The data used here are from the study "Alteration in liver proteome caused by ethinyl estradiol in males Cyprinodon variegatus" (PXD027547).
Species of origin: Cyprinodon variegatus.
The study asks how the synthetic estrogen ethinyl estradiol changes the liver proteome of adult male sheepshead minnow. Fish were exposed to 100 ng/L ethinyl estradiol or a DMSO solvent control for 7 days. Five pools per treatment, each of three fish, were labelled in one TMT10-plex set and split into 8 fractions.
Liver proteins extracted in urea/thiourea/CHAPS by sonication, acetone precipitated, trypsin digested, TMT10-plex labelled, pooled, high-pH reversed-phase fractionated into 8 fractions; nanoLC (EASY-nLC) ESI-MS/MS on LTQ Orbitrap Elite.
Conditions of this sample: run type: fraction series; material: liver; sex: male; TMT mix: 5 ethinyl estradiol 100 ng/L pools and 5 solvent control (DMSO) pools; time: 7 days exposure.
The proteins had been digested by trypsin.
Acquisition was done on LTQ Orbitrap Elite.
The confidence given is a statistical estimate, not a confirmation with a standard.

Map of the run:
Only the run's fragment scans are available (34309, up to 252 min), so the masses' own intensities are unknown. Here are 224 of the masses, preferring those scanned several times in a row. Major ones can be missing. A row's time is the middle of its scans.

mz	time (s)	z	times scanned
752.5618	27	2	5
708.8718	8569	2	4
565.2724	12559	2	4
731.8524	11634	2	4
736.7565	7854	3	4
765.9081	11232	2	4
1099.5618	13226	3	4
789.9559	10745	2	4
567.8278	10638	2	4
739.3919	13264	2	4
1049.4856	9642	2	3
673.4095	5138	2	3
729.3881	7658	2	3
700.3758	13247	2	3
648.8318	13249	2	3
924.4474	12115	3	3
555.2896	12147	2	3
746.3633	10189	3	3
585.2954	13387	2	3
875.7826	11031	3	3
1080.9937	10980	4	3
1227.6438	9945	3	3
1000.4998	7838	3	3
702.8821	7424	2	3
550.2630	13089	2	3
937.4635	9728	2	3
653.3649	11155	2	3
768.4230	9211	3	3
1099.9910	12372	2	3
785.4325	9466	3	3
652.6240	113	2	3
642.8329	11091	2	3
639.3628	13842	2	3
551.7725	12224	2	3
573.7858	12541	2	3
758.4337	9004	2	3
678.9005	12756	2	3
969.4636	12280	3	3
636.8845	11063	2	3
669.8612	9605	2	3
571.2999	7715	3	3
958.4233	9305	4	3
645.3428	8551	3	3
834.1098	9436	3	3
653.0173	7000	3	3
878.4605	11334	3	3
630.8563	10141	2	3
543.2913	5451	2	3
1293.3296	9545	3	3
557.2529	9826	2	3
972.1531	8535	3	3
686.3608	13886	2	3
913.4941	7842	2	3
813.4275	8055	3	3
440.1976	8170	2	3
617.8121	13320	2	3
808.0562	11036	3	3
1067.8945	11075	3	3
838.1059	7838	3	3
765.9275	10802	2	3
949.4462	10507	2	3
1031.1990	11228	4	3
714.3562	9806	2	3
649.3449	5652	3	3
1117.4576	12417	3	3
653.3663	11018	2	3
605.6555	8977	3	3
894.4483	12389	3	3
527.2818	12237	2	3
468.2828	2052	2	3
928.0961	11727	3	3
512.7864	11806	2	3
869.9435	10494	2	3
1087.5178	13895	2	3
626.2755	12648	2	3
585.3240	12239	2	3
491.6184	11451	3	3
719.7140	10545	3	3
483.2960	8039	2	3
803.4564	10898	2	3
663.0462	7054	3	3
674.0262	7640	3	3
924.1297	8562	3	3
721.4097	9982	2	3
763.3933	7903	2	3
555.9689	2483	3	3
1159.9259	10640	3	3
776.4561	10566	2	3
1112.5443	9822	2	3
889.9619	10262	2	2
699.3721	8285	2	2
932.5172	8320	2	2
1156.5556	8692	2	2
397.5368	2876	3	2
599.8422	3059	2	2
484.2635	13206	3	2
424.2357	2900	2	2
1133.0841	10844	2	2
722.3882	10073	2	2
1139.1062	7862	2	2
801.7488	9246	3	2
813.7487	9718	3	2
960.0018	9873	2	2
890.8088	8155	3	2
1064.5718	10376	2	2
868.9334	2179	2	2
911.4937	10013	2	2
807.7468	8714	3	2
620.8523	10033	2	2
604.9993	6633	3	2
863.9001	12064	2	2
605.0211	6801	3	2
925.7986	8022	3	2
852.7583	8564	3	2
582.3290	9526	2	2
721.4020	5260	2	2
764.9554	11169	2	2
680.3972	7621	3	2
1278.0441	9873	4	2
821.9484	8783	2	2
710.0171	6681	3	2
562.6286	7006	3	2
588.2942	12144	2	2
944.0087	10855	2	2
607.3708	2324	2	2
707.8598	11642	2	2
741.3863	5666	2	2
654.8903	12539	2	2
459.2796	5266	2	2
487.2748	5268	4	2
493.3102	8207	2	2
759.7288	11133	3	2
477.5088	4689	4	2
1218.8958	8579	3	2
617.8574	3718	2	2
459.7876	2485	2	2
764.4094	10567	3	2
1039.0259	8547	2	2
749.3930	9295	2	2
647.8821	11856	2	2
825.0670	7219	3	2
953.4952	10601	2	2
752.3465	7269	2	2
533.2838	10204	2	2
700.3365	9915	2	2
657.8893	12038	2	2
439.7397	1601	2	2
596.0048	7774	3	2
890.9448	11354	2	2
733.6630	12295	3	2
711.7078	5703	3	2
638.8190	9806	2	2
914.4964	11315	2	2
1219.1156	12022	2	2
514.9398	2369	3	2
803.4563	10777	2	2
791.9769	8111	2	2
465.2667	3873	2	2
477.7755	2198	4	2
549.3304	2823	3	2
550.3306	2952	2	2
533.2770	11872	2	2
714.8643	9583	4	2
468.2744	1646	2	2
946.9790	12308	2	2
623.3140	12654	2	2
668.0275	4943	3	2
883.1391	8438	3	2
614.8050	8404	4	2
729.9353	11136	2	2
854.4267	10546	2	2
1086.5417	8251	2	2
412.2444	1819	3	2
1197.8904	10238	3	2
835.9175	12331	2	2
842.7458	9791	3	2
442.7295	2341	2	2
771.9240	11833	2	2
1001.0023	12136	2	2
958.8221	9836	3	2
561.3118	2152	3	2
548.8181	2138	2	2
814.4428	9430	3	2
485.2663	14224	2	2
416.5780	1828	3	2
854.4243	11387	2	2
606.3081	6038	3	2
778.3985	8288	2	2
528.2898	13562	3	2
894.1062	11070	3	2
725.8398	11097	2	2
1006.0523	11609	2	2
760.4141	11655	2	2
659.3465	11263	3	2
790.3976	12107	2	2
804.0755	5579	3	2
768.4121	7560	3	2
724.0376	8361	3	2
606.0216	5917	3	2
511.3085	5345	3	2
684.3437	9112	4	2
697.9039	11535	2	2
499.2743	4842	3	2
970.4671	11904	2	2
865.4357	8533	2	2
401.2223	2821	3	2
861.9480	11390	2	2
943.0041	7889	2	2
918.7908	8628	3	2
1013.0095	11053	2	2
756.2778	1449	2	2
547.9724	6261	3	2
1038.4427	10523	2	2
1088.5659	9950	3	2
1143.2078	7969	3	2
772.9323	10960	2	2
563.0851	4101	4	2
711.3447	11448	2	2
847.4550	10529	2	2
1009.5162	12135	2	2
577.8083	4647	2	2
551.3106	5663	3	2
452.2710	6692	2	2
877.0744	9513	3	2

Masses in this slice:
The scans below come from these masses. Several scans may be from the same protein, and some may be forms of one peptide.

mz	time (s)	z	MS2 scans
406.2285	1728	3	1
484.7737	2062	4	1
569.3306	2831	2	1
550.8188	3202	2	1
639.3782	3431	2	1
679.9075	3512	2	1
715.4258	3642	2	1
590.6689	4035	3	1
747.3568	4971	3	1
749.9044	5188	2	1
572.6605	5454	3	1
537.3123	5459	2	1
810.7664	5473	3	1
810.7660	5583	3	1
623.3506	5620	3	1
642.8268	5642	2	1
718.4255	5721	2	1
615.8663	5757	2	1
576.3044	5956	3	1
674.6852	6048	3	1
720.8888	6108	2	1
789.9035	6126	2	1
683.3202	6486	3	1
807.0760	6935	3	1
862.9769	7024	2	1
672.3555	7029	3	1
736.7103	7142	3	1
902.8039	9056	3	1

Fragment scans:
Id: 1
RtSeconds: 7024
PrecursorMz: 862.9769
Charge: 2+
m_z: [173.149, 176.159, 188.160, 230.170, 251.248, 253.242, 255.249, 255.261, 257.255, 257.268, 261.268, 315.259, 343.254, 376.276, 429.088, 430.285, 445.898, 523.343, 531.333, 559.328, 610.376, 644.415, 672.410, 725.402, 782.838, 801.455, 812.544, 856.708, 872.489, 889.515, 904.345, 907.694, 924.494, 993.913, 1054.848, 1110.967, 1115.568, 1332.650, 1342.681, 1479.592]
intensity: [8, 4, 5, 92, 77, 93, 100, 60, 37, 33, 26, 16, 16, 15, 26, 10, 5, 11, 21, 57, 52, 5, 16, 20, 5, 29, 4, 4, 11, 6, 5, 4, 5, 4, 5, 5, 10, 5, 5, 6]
Ions assigned:
m/z 376.276: y1 +K[+229.1629]
m/z 523.343: y2 +F
m/z 610.376: y3 +S
m/z 725.402: y4 +N[+0.9840]
m/z 924.494: y6 +AQ
m/z 343.254: b1 +[+229.1629]-L
m/z 430.285: b2 +S
m/z 559.328: b3 +E
m/z 672.410: b4 +I
m/z 801.455: b5 +E
m/z 872.489: b6 +A
m/z 1115.568: b8 +QN[+0.9840]
m/z 1332.650: b10-NH3
m/z 315.259: a1
m/z 531.333: a3
m/z 644.415: a4
m/z 230.170: cleaved tag
Leading candidate: [+229.1629]-LSEIEAQN[+0.9840]SFK[+229.1629] - 0.99
Source protein: Cytochrome b5 (A0A3Q2CMW9)

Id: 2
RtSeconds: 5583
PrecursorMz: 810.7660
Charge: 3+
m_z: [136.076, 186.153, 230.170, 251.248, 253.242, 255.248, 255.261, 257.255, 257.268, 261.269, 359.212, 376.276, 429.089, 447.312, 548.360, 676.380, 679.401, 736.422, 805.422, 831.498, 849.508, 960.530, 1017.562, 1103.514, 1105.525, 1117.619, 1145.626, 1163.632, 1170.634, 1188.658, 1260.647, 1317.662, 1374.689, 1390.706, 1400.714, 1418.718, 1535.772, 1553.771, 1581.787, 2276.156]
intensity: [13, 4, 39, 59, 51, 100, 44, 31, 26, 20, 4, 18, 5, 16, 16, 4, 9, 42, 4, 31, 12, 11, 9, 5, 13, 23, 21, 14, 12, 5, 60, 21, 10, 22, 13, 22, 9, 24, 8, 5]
Ions assigned:
m/z 376.276: y1 +K[+229.1629]
m/z 447.312: y2 +A
m/z 548.360: y3 +T
m/z 679.401: y4 +M
m/z 736.422: y5 +G
m/z 849.508: y6 +I
m/z 1170.634: y9 +GTY
m/z 359.212: b1 +[+229.1629]-E
m/z 831.498: b3 +K[+229.1629]D
m/z 1017.562: b5 +EG
m/z 1145.626: b6 +Q
m/z 1260.647: b7 +N[+0.9840]
m/z 1317.662: b8 +G
m/z 1418.718: b9 +T
m/z 1581.787: b10 +Y
m/z 1400.714: b9-H2O
m/z 1117.619: a6
m/z 136.076: imm(Y)
m/z 230.170: cleaved tag
Leading candidate: [+229.1629]-EK[+229.1629]DEGQN[+0.9840]GTYIGMTAK[+229.1629] - 0.99
Source protein: Scavenger receptor class B, member 2c (A0A3Q2D3R5)

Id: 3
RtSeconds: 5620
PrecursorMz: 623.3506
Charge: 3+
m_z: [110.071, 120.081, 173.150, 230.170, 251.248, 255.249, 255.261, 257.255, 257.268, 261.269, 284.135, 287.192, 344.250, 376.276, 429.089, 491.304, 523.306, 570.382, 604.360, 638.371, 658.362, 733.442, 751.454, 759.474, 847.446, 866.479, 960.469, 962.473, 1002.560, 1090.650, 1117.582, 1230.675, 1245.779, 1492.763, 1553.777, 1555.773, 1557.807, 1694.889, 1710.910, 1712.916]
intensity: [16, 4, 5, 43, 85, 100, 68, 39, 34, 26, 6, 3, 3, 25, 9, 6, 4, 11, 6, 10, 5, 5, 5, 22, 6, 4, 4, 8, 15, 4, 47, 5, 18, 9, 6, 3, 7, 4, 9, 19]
Ions assigned:
m/z 376.276: y1 +K[+229.1629]
m/z 491.304: y2 +D
m/z 638.371: y3 +F
m/z 751.454: y4 +I
m/z 866.479: y5 +D
m/z 287.192: b1 +[+229.1629]-G
m/z 759.474: b3 +K[+229.1629]D
m/z 1002.560: b5 +QD
m/z 1117.582: b6 +D
m/z 1230.675: b7 +I
m/z 1492.763: b9 +FD
m/z 733.442: y4-H2O
m/z 120.081: imm(F)
m/z 230.170: cleaved tag
Leading candidate: [+229.1629]-GK[+229.1629]DQDDIFDK[+229.1629] - 0.99
Source protein: Dynamin-like GTPase OPA1, mitochondrial (A0A3Q2C9K0)

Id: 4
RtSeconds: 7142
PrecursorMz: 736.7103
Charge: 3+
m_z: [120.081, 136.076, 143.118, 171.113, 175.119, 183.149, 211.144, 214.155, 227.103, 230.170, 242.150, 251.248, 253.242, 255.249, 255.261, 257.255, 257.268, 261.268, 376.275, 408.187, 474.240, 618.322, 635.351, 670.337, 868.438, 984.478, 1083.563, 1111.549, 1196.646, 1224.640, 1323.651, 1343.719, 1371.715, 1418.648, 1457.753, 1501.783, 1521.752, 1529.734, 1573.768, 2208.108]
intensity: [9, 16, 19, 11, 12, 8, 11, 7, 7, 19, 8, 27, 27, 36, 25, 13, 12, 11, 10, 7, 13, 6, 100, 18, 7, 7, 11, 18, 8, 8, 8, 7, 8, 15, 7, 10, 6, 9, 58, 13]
Ions assigned:
m/z 175.119: y1 +R
m/z 635.351: y5
m/z 984.478: y8 +FSD
m/z 1323.651: y11 +PEL
m/z 1521.752: y13 +PT
m/z 474.240: b2 +[+229.1629]-ED
m/z 1111.549: b8
m/z 1224.640: b9 +L
m/z 1371.715: b10 +F
m/z 1573.768: b12 +SD
m/z 408.187: y3-NH3
m/z 618.322: y5-NH3
m/z 670.337: b4-NH3
m/z 868.438: b6-NH3
m/z 1083.563: a8
m/z 1196.646: a9
m/z 1343.719: a10
m/z 2208.108: precursor
m/z 183.149: int PL-CO
m/z 211.144: int PL
m/z 227.103: int PE
m/z 120.081: imm(F)
m/z 136.076: imm(Y)
m/z 230.170: cleaved tag
Leading candidate: [+229.1629]-EDGRPTPELFSDPLYSR - 0.99
Source protein: Peroxisomal carnitine O-octanoyltransferase (A0A3Q2C7X3)

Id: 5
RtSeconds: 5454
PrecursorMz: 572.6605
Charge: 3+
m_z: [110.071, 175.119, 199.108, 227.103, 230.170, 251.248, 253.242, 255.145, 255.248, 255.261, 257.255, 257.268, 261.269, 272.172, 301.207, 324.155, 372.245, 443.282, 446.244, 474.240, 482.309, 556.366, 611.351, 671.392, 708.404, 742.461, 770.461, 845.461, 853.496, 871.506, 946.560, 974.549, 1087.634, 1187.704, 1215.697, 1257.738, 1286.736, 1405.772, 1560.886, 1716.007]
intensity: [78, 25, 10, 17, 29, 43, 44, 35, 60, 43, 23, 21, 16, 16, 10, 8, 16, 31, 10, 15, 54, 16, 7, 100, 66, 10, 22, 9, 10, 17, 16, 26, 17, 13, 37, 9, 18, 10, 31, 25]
Ions assigned:
m/z 175.119: y1 +R
m/z 272.172: y2 +P
m/z 482.309: y4 +PL
m/z 611.351: y5 +E
m/z 708.404: y6 +P
m/z 845.461: y7 +H
m/z 301.207: b1 +[+229.1629]-A
m/z 372.245: b2 +A
m/z 443.282: b3 +A
m/z 556.366: b4 +L
m/z 671.392: b5 +D
m/z 770.461: b6 +V
m/z 871.506: b7 +T
m/z 255.145: y2-NH3
m/z 853.496: b7-H2O
m/z 199.108: int PE-CO
m/z 227.103: int PE
m/z 324.155: int PEP
m/z 110.071: imm(H)
m/z 230.170: cleaved tag
Leading candidate: [+229.1629]-AAALDVTHPEPLPR - 0.99
Source protein: Glyoxylate reductase/hydroxypyruvate reductase (A0A3Q2GC57)
Looks chimeric with: [+229.1629]-K[+229.1629]EEELQAALAR (3+), giving y7 742.461, b4 974.549, b5 1087.634, b6 1215.697, b7 1286.736

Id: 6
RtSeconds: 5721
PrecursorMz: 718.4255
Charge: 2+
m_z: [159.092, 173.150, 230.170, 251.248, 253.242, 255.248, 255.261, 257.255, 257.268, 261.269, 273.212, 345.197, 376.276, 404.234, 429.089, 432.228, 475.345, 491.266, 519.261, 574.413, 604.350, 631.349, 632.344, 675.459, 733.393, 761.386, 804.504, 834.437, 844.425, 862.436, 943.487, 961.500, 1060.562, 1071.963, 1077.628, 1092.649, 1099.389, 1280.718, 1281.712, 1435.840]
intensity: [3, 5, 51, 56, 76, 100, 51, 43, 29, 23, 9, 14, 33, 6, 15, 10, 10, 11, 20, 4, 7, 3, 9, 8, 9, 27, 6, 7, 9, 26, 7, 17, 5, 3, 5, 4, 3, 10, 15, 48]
Ions assigned:
m/z 376.276: y1 +K[+229.1629]
m/z 475.345: y2 +V
m/z 574.413: y3 +V
m/z 675.459: y4 +T
m/z 804.504: y5 +E
m/z 345.197: b1 +[+229.1629]-D
m/z 432.228: b2 +S
m/z 519.261: b3 +S
m/z 632.344: b4 +L
m/z 761.386: b5 +E
m/z 862.436: b6 +T
m/z 961.500: b7 +V
m/z 1060.562: b8 +V
m/z 844.425: b6-H2O
m/z 943.487: b7-H2O
m/z 404.234: a2
m/z 491.266: a3
m/z 604.350: a4
m/z 733.393: a5
m/z 834.437: a6
m/z 1435.840: precursor
m/z 230.170: cleaved tag
Leading candidate: [+229.1629]-DSSLETVVK[+229.1629] - 0.99
Source protein: Large ribosomal subunit protein uL11 (A0A3Q2G165)

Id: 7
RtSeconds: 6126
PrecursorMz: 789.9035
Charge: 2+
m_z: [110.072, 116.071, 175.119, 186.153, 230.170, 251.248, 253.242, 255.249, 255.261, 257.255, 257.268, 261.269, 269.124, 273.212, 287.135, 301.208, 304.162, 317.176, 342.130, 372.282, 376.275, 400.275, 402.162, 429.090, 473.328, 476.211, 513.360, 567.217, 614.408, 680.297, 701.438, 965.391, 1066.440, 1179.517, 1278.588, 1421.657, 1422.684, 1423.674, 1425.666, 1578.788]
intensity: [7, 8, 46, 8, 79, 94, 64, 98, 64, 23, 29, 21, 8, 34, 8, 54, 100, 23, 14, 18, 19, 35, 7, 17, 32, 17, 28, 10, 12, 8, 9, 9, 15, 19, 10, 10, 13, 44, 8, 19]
Ions assigned:
m/z 175.119: y1 +R
m/z 304.162: y2 +E
m/z 476.211: y4 +GD
m/z 965.391: y8
m/z 1066.440: y9 +T
m/z 1179.517: y10 +L
m/z 1278.588: y11 +V
m/z 301.208: b1 +[+229.1629]-A
m/z 400.275: b2 +V
m/z 513.360: b3 +L
m/z 614.408: b4 +T
m/z 701.438: b5 +S
m/z 287.135: y2-NH3
m/z 402.162: y3-NH3
m/z 273.212: a1
m/z 372.282: a2
m/z 1578.788: precursor
m/z 230.170: cleaved tag
Leading candidate: [+229.1629]-AVLTSSWEGDER - 0.99
Source protein: HHIP like 1 (A0A3Q2EC14)

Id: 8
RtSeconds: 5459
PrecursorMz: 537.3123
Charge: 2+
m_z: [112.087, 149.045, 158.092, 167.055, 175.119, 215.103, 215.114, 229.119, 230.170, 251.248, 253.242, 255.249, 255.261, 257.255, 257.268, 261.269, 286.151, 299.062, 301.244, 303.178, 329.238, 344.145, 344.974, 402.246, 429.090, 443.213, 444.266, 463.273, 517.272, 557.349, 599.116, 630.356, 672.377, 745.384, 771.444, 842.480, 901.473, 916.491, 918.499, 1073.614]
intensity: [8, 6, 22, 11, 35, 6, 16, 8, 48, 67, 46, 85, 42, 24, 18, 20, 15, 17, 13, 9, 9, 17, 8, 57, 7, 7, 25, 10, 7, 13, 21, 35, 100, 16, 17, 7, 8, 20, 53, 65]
Ions assigned:
m/z 175.119: y1 +R
m/z 303.178: y3 +AG
m/z 402.246: y4 +V
m/z 517.272: y5 +D
m/z 630.356: y6 +L
m/z 745.384: y7 +D
m/z 329.238: b1 +[+229.1629]-V
m/z 444.266: b2 +D
m/z 557.349: b3 +L
m/z 672.377: b4 +D
m/z 771.444: b5 +V
m/z 842.480: b6 +A
m/z 158.092: y1-NH3
m/z 215.114: y2-NH3
m/z 286.151: y3-NH3
m/z 301.244: a1
m/z 1073.614: precursor
m/z 344.145: int DLD
m/z 443.213: int DLDV
m/z 112.087: imm(R-NH3)
m/z 230.170: cleaved tag
Leading candidate: [+229.1629]-VDLDVAGR - 0.99
Source protein: Amine oxidase (A0A3Q2ECD6)

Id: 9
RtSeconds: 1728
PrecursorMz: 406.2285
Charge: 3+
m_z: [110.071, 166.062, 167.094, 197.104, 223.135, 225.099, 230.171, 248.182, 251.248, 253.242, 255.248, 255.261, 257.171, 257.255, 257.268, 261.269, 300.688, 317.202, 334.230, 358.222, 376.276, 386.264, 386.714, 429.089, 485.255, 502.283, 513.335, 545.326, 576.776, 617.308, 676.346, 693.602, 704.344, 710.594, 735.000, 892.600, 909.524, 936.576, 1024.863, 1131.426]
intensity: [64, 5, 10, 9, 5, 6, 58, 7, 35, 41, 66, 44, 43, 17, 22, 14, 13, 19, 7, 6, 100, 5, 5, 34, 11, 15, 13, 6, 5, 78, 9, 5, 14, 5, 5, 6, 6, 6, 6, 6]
Ions assigned:
m/z 376.276: y1 +K[+229.1629]
m/z 513.335: y2 +H
m/z 257.171: y2²⁺
m/z 300.688: y3²⁺ +S
m/z 386.714: y5²⁺ +GD
m/z 317.202: b1 +[+229.1629]-S
m/z 502.283: b3 +QG
m/z 617.308: b4 +D
m/z 704.344: b5 +S
m/z 485.255: b3-NH3
m/z 676.346: a5
m/z 197.104: int SH-CO
m/z 225.099: int SH
m/z 110.071: imm(H)
m/z 230.171: cleaved tag
Leading candidate: [+229.1629]-SQGDSHK[+229.1629] - 0.99
Source protein: La ribonucleoprotein 1B (A0A3Q2DRC5)

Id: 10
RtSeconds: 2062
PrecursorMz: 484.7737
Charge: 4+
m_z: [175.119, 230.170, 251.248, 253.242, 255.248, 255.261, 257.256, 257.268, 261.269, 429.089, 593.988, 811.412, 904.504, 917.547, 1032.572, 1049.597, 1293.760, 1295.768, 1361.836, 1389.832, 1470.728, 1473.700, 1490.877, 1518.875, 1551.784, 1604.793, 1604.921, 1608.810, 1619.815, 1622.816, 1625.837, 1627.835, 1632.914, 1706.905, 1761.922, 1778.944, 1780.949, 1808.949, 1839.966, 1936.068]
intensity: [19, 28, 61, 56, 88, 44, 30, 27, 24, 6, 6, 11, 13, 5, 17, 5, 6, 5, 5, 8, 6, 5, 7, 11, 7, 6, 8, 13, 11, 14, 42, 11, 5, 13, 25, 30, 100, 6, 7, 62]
Ions assigned:
m/z 175.119: y1 +R
m/z 904.504: y5
m/z 917.547: b4
m/z 1032.572: b5 +D
m/z 1389.832: b6 +K[+229.1629]
m/z 1518.875: b7 +E
m/z 1632.914: b8 +N
m/z 1361.836: a6
m/z 1490.877: a7
m/z 1604.921: a8
m/z 1936.068: precursor
m/z 230.170: cleaved tag
Leading candidate: [+229.1629]-SK[+229.1629]ENDK[+229.1629]ENER - 0.90
Source protein: La ribonucleoprotein 1B (A0A3Q2DRC5)

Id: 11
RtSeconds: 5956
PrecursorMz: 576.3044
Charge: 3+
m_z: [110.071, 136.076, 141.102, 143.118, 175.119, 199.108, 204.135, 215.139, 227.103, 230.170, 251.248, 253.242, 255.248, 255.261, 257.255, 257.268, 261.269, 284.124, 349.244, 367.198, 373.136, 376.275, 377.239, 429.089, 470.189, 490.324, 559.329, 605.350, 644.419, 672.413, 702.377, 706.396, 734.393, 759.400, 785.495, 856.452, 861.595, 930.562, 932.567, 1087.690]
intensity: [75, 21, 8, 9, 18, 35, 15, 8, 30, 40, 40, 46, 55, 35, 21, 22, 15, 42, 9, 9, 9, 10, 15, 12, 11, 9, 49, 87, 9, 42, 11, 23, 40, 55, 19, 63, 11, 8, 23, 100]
Ions assigned:
m/z 175.119: y1 +R
m/z 702.377: y6
m/z 759.400: y7 +G
m/z 856.452: y8 +P
m/z 377.239: b1 +[+229.1629]-F
m/z 490.324: b2 +L
m/z 605.350: b3 +D
m/z 734.393: b4 +E
m/z 349.244: a1
m/z 706.396: a4
m/z 373.136: int GGEE
m/z 470.189: int PGGEE
m/z 110.071: imm(H)
m/z 230.170: cleaved tag
Leading candidate: [+229.1629]-FLDEHPGGEEVLR - 0.99
Source protein: Cytochrome b5 (A0A3Q2CMW9)

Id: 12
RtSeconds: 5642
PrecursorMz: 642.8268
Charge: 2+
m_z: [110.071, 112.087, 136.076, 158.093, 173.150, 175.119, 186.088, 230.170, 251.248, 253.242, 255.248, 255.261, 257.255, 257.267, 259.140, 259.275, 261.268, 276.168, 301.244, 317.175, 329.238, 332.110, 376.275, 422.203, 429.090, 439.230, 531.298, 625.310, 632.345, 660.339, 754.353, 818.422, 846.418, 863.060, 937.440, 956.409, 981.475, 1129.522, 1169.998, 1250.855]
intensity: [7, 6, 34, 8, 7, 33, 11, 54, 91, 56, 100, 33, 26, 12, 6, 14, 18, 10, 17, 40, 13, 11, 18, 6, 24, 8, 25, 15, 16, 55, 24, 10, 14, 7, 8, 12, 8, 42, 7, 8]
Ions assigned:
m/z 175.119: y1 +R
m/z 276.168: y2 +T
m/z 439.230: y3 +Y
m/z 625.310: y4 +W
m/z 754.353: y5 +E
m/z 956.409: y7 +SD
m/z 329.238: b1 +[+229.1629]-V
m/z 531.298: b3 +SD
m/z 660.339: b4 +E
m/z 846.418: b5 +W
m/z 158.093: y1-NH3
m/z 259.140: y2-NH3
m/z 422.203: y3-NH3
m/z 301.244: a1
m/z 632.345: a4
m/z 818.422: a5
m/z 332.110: int SDE
m/z 112.087: imm(R-NH3)
m/z 136.076: imm(Y)
m/z 230.170: cleaved tag
Leading candidate: [+229.1629]-VSDEWYTR - 0.99
Source protein: Collagen, type XII, alpha 1b (A0A3Q2D309)

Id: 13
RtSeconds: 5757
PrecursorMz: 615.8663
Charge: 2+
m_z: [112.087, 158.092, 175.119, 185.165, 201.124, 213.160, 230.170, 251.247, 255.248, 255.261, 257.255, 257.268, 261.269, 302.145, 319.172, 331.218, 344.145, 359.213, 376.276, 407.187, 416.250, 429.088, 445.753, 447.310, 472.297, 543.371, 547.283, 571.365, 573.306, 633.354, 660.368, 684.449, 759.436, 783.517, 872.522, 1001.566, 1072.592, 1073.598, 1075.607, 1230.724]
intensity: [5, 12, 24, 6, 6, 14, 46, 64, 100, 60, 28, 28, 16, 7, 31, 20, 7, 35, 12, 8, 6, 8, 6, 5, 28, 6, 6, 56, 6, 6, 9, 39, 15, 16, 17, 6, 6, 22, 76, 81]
Ions assigned:
m/z 175.119: y1 +R
m/z 319.172: y3 +GS
m/z 547.283: y5 +VE
m/z 660.368: y6 +L
m/z 759.436: y7 +V
m/z 872.522: y8 +I
m/z 359.213: b1 +[+229.1629]-E
m/z 472.297: b2 +I
m/z 571.365: b3 +V
m/z 684.449: b4 +L
m/z 783.517: b5 +V
m/z 158.092: y1-NH3
m/z 302.145: y3-NH3
m/z 331.218: a1
m/z 543.371: a3
m/z 1230.724: precursor
m/z 112.087: imm(R-NH3)
m/z 230.170: cleaved tag
Leading candidate: [+229.1629]-EIVLVEGSR - 0.99
Source protein: Scavenger receptor class B, member 2c (A0A3Q2D3R5)

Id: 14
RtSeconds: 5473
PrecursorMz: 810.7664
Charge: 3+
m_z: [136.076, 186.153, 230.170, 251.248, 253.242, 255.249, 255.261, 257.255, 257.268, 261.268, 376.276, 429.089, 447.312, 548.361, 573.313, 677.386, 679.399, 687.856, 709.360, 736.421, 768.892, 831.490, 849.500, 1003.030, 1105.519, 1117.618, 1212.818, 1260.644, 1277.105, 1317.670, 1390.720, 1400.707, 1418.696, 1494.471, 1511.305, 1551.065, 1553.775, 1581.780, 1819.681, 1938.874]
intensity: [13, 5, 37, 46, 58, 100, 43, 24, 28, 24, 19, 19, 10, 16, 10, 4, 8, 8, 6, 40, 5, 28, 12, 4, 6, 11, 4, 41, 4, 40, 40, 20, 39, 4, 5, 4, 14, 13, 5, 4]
The same precursor as scan 2, but 2 min earlier. Recurring here: that scan's b8, b10, y1, y2, y3, y4, y5 and y6.
Ions assigned:
m/z 376.276: y1 +K[+229.1629]
m/z 447.312: y2 +A
m/z 548.361: y3 +T
m/z 679.399: y4 +M
m/z 736.421: y5 +G
m/z 849.500: y6 +I
m/z 831.490: b3 +[+229.1629]-EK[+229.1629]D
m/z 573.313: b6²⁺ +EGQ
m/z 1260.644: b7 +N[+0.9840]
m/z 1317.670: b8 +G
m/z 1581.780: b10 +TY
m/z 1400.707: b9-H2O
m/z 1553.775: a10
m/z 136.076: imm(Y)
m/z 230.170: cleaved tag
Leading candidate: [+229.1629]-EK[+229.1629]DEGQN[+0.9840]GTYIGMTAK[+229.1629] - 0.98
Source protein: Scavenger receptor class B, member 2c (A0A3Q2D3R5)

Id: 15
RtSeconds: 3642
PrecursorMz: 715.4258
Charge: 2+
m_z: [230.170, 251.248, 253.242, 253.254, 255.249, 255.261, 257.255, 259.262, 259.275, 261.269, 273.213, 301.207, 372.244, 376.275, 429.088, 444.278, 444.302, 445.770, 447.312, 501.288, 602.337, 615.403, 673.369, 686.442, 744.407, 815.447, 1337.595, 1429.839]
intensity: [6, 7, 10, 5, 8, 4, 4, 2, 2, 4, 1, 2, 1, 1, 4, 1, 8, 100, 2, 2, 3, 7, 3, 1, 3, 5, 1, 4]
Ions assigned:
m/z 376.275: y1 +K[+229.1629]
m/z 447.312: y2 +A
m/z 615.403: y4 +PA
m/z 686.442: y5 +A
m/z 301.207: b1 +[+229.1629]-A
m/z 372.244: b2 +A
m/z 501.288: b3 +E
m/z 602.337: b4 +T
m/z 673.369: b5 +A
m/z 744.407: b6 +A
m/z 815.447: b7 +A
m/z 273.213: a1
m/z 1429.839: precursor
m/z 230.170: cleaved tag
Leading candidate: [+229.1629]-AAETAAAPAAK[+229.1629] - 0.99
Source protein: 60S acidic ribosomal protein P0 (A0A3Q2G9M8)

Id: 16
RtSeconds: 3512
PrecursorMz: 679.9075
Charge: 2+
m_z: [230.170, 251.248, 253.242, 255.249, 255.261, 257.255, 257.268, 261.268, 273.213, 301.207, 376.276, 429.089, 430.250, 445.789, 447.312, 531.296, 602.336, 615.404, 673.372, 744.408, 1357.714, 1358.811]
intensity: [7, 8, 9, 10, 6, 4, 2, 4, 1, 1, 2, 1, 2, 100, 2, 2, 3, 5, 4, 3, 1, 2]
Relative to scan 15, the neutral mass is about 71.04 Da lighter. Recurring here: scan 15's b1, y1, y2 and y4. Shifted by that mass: that scan's b3 to 430.250 (b2 here), b4 to 531.296 (b3 here), b5 to 602.336 (b4 here), b6 to 673.372 (b5 here), b7 to 744.408 (b6 here).
Ions assigned:
m/z 376.276: y1 +K[+229.1629]
m/z 447.312: y2 +A
m/z 615.404: y4 +PA
m/z 301.207: b1 +[+229.1629]-A
m/z 430.250: b2 +E
m/z 531.296: b3 +T
m/z 602.336: b4 +A
m/z 673.372: b5 +A
m/z 744.408: b6 +A
m/z 273.213: a1
m/z 1358.811: precursor
m/z 230.170: cleaved tag
Leading candidate: [+229.1629]-AETAAAPAAK[+229.1629] - 0.90
Source protein: 60S acidic ribosomal protein P0 (A0A3Q2G9M8)

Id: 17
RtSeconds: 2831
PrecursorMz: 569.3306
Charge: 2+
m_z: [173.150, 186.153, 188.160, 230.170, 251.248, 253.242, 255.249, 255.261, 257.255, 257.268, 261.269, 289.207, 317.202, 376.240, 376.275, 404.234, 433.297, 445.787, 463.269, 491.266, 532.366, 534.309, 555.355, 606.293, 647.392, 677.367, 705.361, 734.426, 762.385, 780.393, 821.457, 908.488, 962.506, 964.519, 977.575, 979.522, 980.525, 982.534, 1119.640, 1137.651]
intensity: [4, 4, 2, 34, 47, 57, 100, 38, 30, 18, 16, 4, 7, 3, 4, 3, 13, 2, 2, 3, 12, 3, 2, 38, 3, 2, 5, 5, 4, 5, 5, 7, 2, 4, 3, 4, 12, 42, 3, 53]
Ions assigned:
m/z 376.275: y1 +K[+229.1629]
m/z 433.297: y2 +G
m/z 532.366: y3 +V
m/z 647.392: y4 +D
m/z 734.426: y5 +S
m/z 821.457: y6 +S
m/z 317.202: b1 +[+229.1629]-S
m/z 404.234: b2 +S
m/z 491.266: b3 +S
m/z 606.293: b4 +D
m/z 705.361: b5 +V
m/z 762.385: b6 +G
m/z 289.207: a1
m/z 376.240: a2
m/z 463.269: a3
m/z 677.367: a5
m/z 1137.651: precursor
m/z 230.170: cleaved tag
Leading candidate: [+229.1629]-SSSDVGK[+229.1629] - 0.99
Source protein: Scavenger receptor class B, member 2c (A0A3Q2D3R5)

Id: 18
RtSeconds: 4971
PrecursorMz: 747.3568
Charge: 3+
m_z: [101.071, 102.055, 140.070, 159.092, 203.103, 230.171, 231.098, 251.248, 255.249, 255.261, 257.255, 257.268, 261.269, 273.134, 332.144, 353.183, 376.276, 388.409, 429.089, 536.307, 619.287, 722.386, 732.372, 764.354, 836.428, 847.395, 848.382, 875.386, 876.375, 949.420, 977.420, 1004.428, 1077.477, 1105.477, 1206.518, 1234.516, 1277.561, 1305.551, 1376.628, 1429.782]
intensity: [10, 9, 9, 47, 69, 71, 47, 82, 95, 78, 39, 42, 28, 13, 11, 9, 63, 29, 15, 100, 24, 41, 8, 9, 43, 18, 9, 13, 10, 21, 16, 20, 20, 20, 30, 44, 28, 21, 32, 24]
Ions assigned:
m/z 376.276: y1 +K[+229.1629]
m/z 536.307: y2 +C[+57.0215]
m/z 722.386: y3 +W
m/z 836.428: y4 +N
m/z 231.098: b2 +TE
m/z 332.144: b3 +T
m/z 619.287: b5 +MR
m/z 876.375: b7 +PC[+57.0215]
m/z 977.420: b8 +T
m/z 1105.477: b9 +Q
m/z 1234.516: b10 +E
m/z 1305.551: b11 +A
m/z 353.183: y3-NH3²⁺
m/z 203.103: a2
m/z 848.382: a7
m/z 949.420: a8
m/z 1077.477: a9
m/z 1206.518: a10
m/z 1277.561: a11
m/z 101.071: imm(Q)
m/z 102.055: imm(E)
m/z 159.092: imm(W)
m/z 230.171: cleaved tag
Leading candidate: TETMRPC[+57.0215]TQEAVNWC[+57.0215]K[+229.1629] - 0.99
Source protein: Peroxisomal carnitine O-octanoyltransferase (A0A3Q2C7X3)

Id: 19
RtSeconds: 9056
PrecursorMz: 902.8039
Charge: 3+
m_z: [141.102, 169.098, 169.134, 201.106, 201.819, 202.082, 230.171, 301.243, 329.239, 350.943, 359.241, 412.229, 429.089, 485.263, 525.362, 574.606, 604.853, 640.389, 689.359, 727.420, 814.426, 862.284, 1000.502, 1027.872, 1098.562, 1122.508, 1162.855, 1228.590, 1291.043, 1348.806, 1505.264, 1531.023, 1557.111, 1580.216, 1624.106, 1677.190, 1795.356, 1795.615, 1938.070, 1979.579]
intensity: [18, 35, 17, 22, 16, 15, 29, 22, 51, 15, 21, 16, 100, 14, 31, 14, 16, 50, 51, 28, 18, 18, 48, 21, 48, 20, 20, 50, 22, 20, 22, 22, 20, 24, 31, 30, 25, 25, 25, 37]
Ions assigned:
m/z 359.241: y3 +LAR
m/z 689.359: y7
m/z 1000.502: y10 +PVD
m/z 1228.590: y12 +PM
m/z 329.239: b1 +[+229.1629]-V
m/z 525.362: b3 +PV
m/z 640.389: b4 +D
m/z 727.420: b5 +S
m/z 1098.562: b8 +NQE
m/z 301.243: a1
m/z 230.171: cleaved tag
Leading candidate: [+229.1629]-VPVDSNQEVPALPMPVDSGADLAR - 0.90
Source protein: La ribonucleoprotein 1B (A0A3Q2DRC5)

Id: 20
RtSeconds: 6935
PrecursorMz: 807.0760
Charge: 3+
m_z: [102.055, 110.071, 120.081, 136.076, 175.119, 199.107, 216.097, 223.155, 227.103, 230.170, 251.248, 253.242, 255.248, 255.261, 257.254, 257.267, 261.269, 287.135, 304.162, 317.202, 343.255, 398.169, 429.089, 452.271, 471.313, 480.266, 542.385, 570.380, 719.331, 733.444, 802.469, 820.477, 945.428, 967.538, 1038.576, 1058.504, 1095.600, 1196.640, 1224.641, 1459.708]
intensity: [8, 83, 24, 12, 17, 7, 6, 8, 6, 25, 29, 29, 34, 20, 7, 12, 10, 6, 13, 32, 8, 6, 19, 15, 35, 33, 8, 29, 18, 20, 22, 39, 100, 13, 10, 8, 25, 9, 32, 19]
Ions assigned:
m/z 175.119: y1 +R
m/z 304.162: y2 +E
m/z 719.331: y6
m/z 945.428: y8 +PE
m/z 1058.504: y9 +L
m/z 343.255: b1 +[+229.1629]-L
m/z 471.313: b2 +Q
m/z 570.380: b3 +V
m/z 733.444: b4 +Y
m/z 820.477: b5 +S
m/z 967.538: b6 +F
m/z 1038.576: b7 +A
m/z 1095.600: b8 +G
m/z 1224.641: b9 +E
m/z 287.135: y2-NH3
m/z 802.469: b5-H2O
m/z 542.385: a3
m/z 199.107: int PE-CO
m/z 216.097: int SQ
m/z 227.103: int PE
m/z 398.169: int YSF
m/z 102.055: imm(E)
m/z 110.071: imm(H)
m/z 120.081: imm(F)
m/z 136.076: imm(Y)
m/z 230.170: cleaved tag
Leading candidate: [+229.1629]-LQVYSFAGEHLPESQAEER - 0.99
Source protein: Amine oxidase (A0A3Q2ECD6)

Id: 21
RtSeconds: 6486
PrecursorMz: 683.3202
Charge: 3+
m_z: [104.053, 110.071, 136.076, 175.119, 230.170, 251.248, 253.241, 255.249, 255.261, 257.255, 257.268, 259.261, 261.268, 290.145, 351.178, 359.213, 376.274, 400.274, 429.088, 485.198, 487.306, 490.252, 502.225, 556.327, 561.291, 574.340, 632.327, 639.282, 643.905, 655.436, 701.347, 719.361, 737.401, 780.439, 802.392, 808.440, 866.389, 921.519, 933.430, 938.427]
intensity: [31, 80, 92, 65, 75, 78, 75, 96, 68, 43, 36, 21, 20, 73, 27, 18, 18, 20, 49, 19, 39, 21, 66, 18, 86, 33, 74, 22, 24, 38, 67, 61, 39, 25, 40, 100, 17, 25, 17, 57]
Ions assigned:
m/z 175.119: y1 +R
m/z 290.145: y2 +D
m/z 502.225: y4 +PD
m/z 639.282: y5 +H
m/z 938.427: y8 +GEL
m/z 359.213: b1 +[+229.1629]-E
m/z 490.252: b2 +M
m/z 561.291: b3 +A
m/z 632.327: b4 +A
m/z 719.361: b5 +S
m/z 866.389: b6 +M[+15.9949]
m/z 485.198: y4-NH3
m/z 701.347: b5-H2O
m/z 802.392: b6-CH4SO
m/z 933.430: b7-CH4SO
m/z 104.053: imm(M)
m/z 110.071: imm(H)
m/z 230.170: cleaved tag
Leading candidate: [+229.1629]-EMAASM[+15.9949]MIGELHPDDR - 0.80; else [+229.1629]-EMAASMM[+15.9949]IGELHPDDR - 0.15
Source protein: Cytochrome b5 (A0A3Q2CMW9)

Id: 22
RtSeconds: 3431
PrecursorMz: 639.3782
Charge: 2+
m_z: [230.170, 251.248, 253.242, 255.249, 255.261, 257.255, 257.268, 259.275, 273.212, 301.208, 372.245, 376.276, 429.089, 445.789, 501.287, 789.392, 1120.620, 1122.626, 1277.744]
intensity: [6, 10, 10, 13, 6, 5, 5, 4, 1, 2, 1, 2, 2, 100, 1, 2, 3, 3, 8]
Ions assigned:
m/z 376.276: y1 +K[+229.1629]
m/z 301.208: b1 +[+229.1629]-A
m/z 372.245: b2 +A
m/z 501.287: b3 +E
m/z 789.392: b7
m/z 273.212: a1
m/z 1277.744: precursor
m/z 230.170: cleaved tag
Leading candidate: [+229.1629]-AAEGSGSIK[+229.1629] - 0.90
Source protein: E3 UFM1-protein ligase 1 (A0A3Q2CWR1)

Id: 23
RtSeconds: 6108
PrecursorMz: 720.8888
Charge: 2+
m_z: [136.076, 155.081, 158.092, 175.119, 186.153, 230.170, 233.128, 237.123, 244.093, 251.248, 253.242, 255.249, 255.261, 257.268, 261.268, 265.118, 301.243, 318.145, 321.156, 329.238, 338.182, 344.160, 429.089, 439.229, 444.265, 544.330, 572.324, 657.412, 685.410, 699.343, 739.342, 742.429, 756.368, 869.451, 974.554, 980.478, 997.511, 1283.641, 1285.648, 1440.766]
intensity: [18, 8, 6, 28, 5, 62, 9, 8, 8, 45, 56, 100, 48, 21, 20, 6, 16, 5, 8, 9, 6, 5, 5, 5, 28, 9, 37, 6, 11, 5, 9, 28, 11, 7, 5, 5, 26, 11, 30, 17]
Ions assigned:
m/z 175.119: y1 +R
m/z 338.182: y2 +Y
m/z 439.229: y3 +T
m/z 699.343: y5 +PY
m/z 756.368: y6 +G
m/z 869.451: y7 +I
m/z 997.511: y8 +Q
m/z 329.238: b1 +[+229.1629]-V
m/z 444.265: b2 +D
m/z 572.324: b3 +Q
m/z 685.410: b4 +I
m/z 742.429: b5 +G
m/z 158.092: y1-NH3
m/z 321.156: y2-NH3
m/z 739.342: y6-NH3
m/z 980.478: y8-NH3
m/z 301.243: a1
m/z 544.330: a3
m/z 657.412: a4
m/z 1440.766: precursor
m/z 318.145: int GPY
m/z 136.076: imm(Y)
m/z 230.170: cleaved tag
Leading candidate: [+229.1629]-VDQIGPYTYR - 0.99
Source protein: Scavenger receptor class B, member 2c (A0A3Q2D3R5)

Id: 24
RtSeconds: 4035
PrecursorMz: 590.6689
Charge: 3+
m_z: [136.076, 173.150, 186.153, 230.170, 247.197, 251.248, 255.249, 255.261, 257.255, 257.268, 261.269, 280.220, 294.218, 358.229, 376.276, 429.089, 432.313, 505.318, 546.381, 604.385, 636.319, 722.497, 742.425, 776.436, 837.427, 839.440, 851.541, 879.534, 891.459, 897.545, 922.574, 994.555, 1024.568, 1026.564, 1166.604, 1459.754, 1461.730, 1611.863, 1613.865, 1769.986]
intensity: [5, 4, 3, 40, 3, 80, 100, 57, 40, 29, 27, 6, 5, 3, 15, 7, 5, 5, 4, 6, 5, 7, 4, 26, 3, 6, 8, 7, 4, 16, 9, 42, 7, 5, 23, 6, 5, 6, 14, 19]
Ions assigned:
m/z 376.276: y1 +K[+229.1629]
m/z 505.318: y2 +E
m/z 604.385: y3 +V
m/z 776.436: y5 +GD
m/z 891.459: y6 +N[+0.9840]
m/z 294.218: b1²⁺ +[+229.1629]-K[+229.1629]
m/z 879.534: b3 +YE
m/z 994.555: b4 +N[+0.9840]
m/z 1166.604: b6 +GD
m/z 722.497: a2
m/z 851.541: a3
m/z 1769.986: precursor
m/z 136.076: imm(Y)
m/z 230.170: cleaved tag
Leading candidate: [+229.1629]-K[+229.1629]YEN[+0.9840]GDVEK[+229.1629] - 0.99
Source protein: Amine oxidase (A0A3Q2ECD6)

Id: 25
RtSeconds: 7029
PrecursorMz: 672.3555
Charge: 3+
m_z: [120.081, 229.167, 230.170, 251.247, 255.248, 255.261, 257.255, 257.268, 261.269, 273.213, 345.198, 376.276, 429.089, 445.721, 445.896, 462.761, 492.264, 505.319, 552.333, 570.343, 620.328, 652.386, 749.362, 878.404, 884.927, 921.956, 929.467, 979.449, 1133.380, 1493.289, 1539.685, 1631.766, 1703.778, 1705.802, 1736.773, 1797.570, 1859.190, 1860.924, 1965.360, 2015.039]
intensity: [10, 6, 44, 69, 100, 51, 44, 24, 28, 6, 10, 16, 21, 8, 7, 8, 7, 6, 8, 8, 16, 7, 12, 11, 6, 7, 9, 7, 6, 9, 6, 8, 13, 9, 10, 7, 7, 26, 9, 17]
Ions assigned:
m/z 376.276: y1 +K[+229.1629]
m/z 505.319: y2 +E
m/z 652.386: y3 +F
m/z 345.198: b1 +[+229.1629]-D
m/z 492.264: b2 +F
m/z 620.328: b3 +Q
m/z 749.362: b4 +E
m/z 878.404: b5 +E
m/z 979.449: b6 +T
m/z 2015.039: precursor
m/z 120.081: imm(F)
m/z 230.170: cleaved tag
Leading candidate: [+229.1629]-DFQEETLRDFEK[+229.1629] - 0.90
Source protein: La ribonucleoprotein 1B (A0A3Q2DRC5)

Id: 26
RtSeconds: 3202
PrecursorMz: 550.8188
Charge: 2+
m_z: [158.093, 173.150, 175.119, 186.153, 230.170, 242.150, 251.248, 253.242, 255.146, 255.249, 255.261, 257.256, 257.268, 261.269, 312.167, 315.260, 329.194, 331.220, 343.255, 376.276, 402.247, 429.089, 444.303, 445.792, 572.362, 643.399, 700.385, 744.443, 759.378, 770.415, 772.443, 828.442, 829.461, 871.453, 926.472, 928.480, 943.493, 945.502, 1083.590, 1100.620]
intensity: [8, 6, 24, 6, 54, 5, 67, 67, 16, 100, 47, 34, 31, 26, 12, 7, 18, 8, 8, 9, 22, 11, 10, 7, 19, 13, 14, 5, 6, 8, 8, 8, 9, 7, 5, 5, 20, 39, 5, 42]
Ions assigned:
m/z 175.119: y1 +R
m/z 329.194: y3 +GP
m/z 770.415: y7
m/z 331.220: b1 +[+229.1629]-T
m/z 444.303: b2 +L
m/z 572.362: b3 +Q
m/z 643.399: b4 +A
m/z 772.443: b5 +E
m/z 829.461: b6 +G
m/z 158.093: y1-NH3
m/z 255.146: y2-NH3
m/z 312.167: y3-NH3
m/z 744.443: a5
m/z 230.170: cleaved tag
Leading candidate: [+229.1629]-TLQAEGPR - 0.99
Source protein: Solute carrier family 35 member A3a (A0A3Q2EA63)

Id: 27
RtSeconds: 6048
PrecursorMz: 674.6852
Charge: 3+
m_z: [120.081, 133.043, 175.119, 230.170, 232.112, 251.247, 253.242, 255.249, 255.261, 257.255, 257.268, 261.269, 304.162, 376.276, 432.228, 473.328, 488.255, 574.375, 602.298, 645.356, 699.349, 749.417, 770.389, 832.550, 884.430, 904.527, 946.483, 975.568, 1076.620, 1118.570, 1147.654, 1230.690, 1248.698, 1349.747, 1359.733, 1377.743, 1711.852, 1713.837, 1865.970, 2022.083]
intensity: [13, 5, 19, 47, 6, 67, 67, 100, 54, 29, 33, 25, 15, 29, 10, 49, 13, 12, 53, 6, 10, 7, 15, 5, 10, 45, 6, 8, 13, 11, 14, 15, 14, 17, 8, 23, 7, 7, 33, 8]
Ions assigned:
m/z 376.276: y1 +K[+229.1629]
m/z 473.328: y2 +P
m/z 574.375: y3 +T
m/z 488.255: b2 +[+229.1629]-EE
m/z 602.298: b3 +N
m/z 699.349: b4 +P
m/z 770.389: b5 +A
m/z 884.430: b6 +N
m/z 120.081: imm(F)
m/z 133.043: imm(C(cam))
m/z 230.170: cleaved tag
Leading candidate: [+229.1629]-EENPANTGFC[+57.0215]VTPK[+229.1629] - 0.99
Source protein: Scavenger receptor class B, member 2c (A0A3Q2D3R5)
Looks chimeric with: [+229.1629]-AK[+229.1629]MDATATELVEER (3+), giving y1 175.119, y2 304.162, y5 645.356, b4 904.527, y8 946.483, b5 975.568, b6 1076.620, y10 1118.570, b7 1147.654, b8 1248.698, b9 1377.743

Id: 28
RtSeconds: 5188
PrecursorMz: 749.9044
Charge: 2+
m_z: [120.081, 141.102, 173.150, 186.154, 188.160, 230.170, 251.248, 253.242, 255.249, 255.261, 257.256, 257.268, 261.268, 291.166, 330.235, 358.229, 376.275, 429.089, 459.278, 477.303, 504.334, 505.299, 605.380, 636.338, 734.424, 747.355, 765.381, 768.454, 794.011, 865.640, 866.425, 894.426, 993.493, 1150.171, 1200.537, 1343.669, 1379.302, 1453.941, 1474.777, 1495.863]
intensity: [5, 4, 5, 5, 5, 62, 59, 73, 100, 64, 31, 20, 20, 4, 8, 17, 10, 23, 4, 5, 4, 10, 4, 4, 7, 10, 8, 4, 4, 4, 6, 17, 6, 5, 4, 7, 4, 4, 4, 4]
Ions assigned:
m/z 376.275: y1 +K[+229.1629]
m/z 504.334: y2 +Q
m/z 605.380: y3 +T
m/z 734.424: y4 +E
m/z 358.229: b1 +[+229.1629]-Q
m/z 505.299: b2 +F
m/z 636.338: b3 +M
m/z 765.381: b4 +E
m/z 894.426: b5 +E
m/z 330.235: a1
m/z 477.303: a2
m/z 866.425: a5
m/z 120.081: imm(F)
m/z 230.170: cleaved tag
Leading candidate: [+229.1629]-QFMEETQK[+229.1629] - 0.99
Source protein: Hyaluronidase (A0A3Q2CIJ5)

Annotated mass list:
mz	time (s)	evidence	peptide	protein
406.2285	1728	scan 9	[+229.1629]-SQGDSHK[+229.1629]	La ribonucleoprotein 1B (A0A3Q2DRC5)
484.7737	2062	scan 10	[+229.1629]-SK[+229.1629]ENDK[+229.1629]ENER	La ribonucleoprotein 1B (A0A3Q2DRC5)
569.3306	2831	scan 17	[+229.1629]-SSSDVGK[+229.1629]	Scavenger receptor class B, member 2c (A0A3Q2D3R5)
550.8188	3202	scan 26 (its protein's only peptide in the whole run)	[+229.1629]-TLQAEGPR	Solute carrier family 35 member A3a (A0A3Q2EA63) (rests on one peptide)
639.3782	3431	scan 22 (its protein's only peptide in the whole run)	[+229.1629]-AAEGSGSIK[+229.1629]	E3 UFM1-protein ligase 1 (A0A3Q2CWR1) (rests on one peptide)
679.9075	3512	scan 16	[+229.1629]-AETAAAPAAK[+229.1629]	60S acidic ribosomal protein P0 (A0A3Q2G9M8)
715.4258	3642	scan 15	[+229.1629]-AAETAAAPAAK[+229.1629]	60S acidic ribosomal protein P0 (A0A3Q2G9M8)
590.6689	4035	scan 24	[+229.1629]-K[+229.1629]YEN[+0.9840]GDVEK[+229.1629]	Amine oxidase (A0A3Q2ECD6)
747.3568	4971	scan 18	TETMRPC[+57.0215]TQEAVNWC[+57.0215]K[+229.1629]	Peroxisomal carnitine O-octanoyltransferase (A0A3Q2C7X3)
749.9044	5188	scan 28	[+229.1629]-QFMEETQK[+229.1629]	Hyaluronidase (A0A3Q2CIJ5)
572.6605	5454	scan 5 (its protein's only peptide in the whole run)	[+229.1629]-AAALDVTHPEPLPR	Glyoxylate reductase/hydroxypyruvate reductase (A0A3Q2GC57) (rests on one peptide)
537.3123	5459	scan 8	[+229.1629]-VDLDVAGR	Amine oxidase (A0A3Q2ECD6)
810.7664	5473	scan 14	[+229.1629]-EK[+229.1629]DEGQN[+0.9840]GTYIGMTAK[+229.1629]	Scavenger receptor class B, member 2c (A0A3Q2D3R5)
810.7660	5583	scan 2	[+229.1629]-EK[+229.1629]DEGQN[+0.9840]GTYIGMTAK[+229.1629]	Scavenger receptor class B, member 2c (A0A3Q2D3R5)
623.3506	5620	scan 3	[+229.1629]-GK[+229.1629]DQDDIFDK[+229.1629]	Dynamin-like GTPase OPA1, mitochondrial (A0A3Q2C9K0)
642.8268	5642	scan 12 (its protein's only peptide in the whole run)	[+229.1629]-VSDEWYTR	Collagen, type XII, alpha 1b (A0A3Q2D309) (rests on one peptide)
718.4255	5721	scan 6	[+229.1629]-DSSLETVVK[+229.1629]	Large ribosomal subunit protein uL11 (A0A3Q2G165)
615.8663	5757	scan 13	[+229.1629]-EIVLVEGSR	Scavenger receptor class B, member 2c (A0A3Q2D3R5)
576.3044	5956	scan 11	[+229.1629]-FLDEHPGGEEVLR	Cytochrome b5 (A0A3Q2CMW9)
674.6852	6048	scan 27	[+229.1629]-EENPANTGFC[+57.0215]VTPK[+229.1629]	Scavenger receptor class B, member 2c (A0A3Q2D3R5)
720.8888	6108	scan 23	[+229.1629]-VDQIGPYTYR	Scavenger receptor class B, member 2c (A0A3Q2D3R5)
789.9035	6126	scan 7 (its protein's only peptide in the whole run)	[+229.1629]-AVLTSSWEGDER	HHIP like 1 (A0A3Q2EC14) (rests on one peptide)
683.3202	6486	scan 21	[+229.1629]-EMAASM[+15.9949]MIGELHPDDR (site uncertain)	Cytochrome b5 (A0A3Q2CMW9)
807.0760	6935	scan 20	[+229.1629]-LQVYSFAGEHLPESQAEER	Amine oxidase (A0A3Q2ECD6)
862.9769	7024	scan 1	[+229.1629]-LSEIEAQN[+0.9840]SFK[+229.1629]	Cytochrome b5 (A0A3Q2CMW9)
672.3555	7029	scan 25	[+229.1629]-DFQEETLRDFEK[+229.1629]	La ribonucleoprotein 1B (A0A3Q2DRC5)
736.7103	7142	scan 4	[+229.1629]-EDGRPTPELFSDPLYSR	Peroxisomal carnitine O-octanoyltransferase (A0A3Q2C7X3)
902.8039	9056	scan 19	[+229.1629]-VPVDSNQEVPALPMPVDSGADLAR	La ribonucleoprotein 1B (A0A3Q2DRC5)

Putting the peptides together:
- Scans 1, 11 and 21: 3 peptides of Cytochrome b5 (A0A3Q2CMW9). These scans cover residues 17-27, 43-55 and 77-92 of its 137 residues.
- Scans 2, 13, 14, 17, 23 and 27: 5 peptides of Scavenger receptor class B, member 2c (A0A3Q2D3R5). These scans cover residues 42-50, 85-94, 192-198, 307-320 and 496-511 of its 514 residues.
- Scans 4 and 18: 2 peptides of Peroxisomal carnitine O-octanoyltransferase (A0A3Q2C7X3). These scans cover residues 452-467 and 516-532 of its 612 residues.
- Scans 8, 20 and 24: 3 peptides of Amine oxidase (A0A3Q2ECD6). These scans cover residues 273-281, 519-526 and 596-614 of its 620 residues.
- Scans 9, 10, 19 and 25: 4 peptides of La ribonucleoprotein 1B (A0A3Q2DRC5). These scans cover residues 54-60, 62-71, 726-749 and 960-971 of its 1103 residues.
- Scans 15 and 16: 2 peptides of 60S acidic ribosomal protein P0 (A0A3Q2G9M8). These scans cover residues 284-294 of its 314 residues.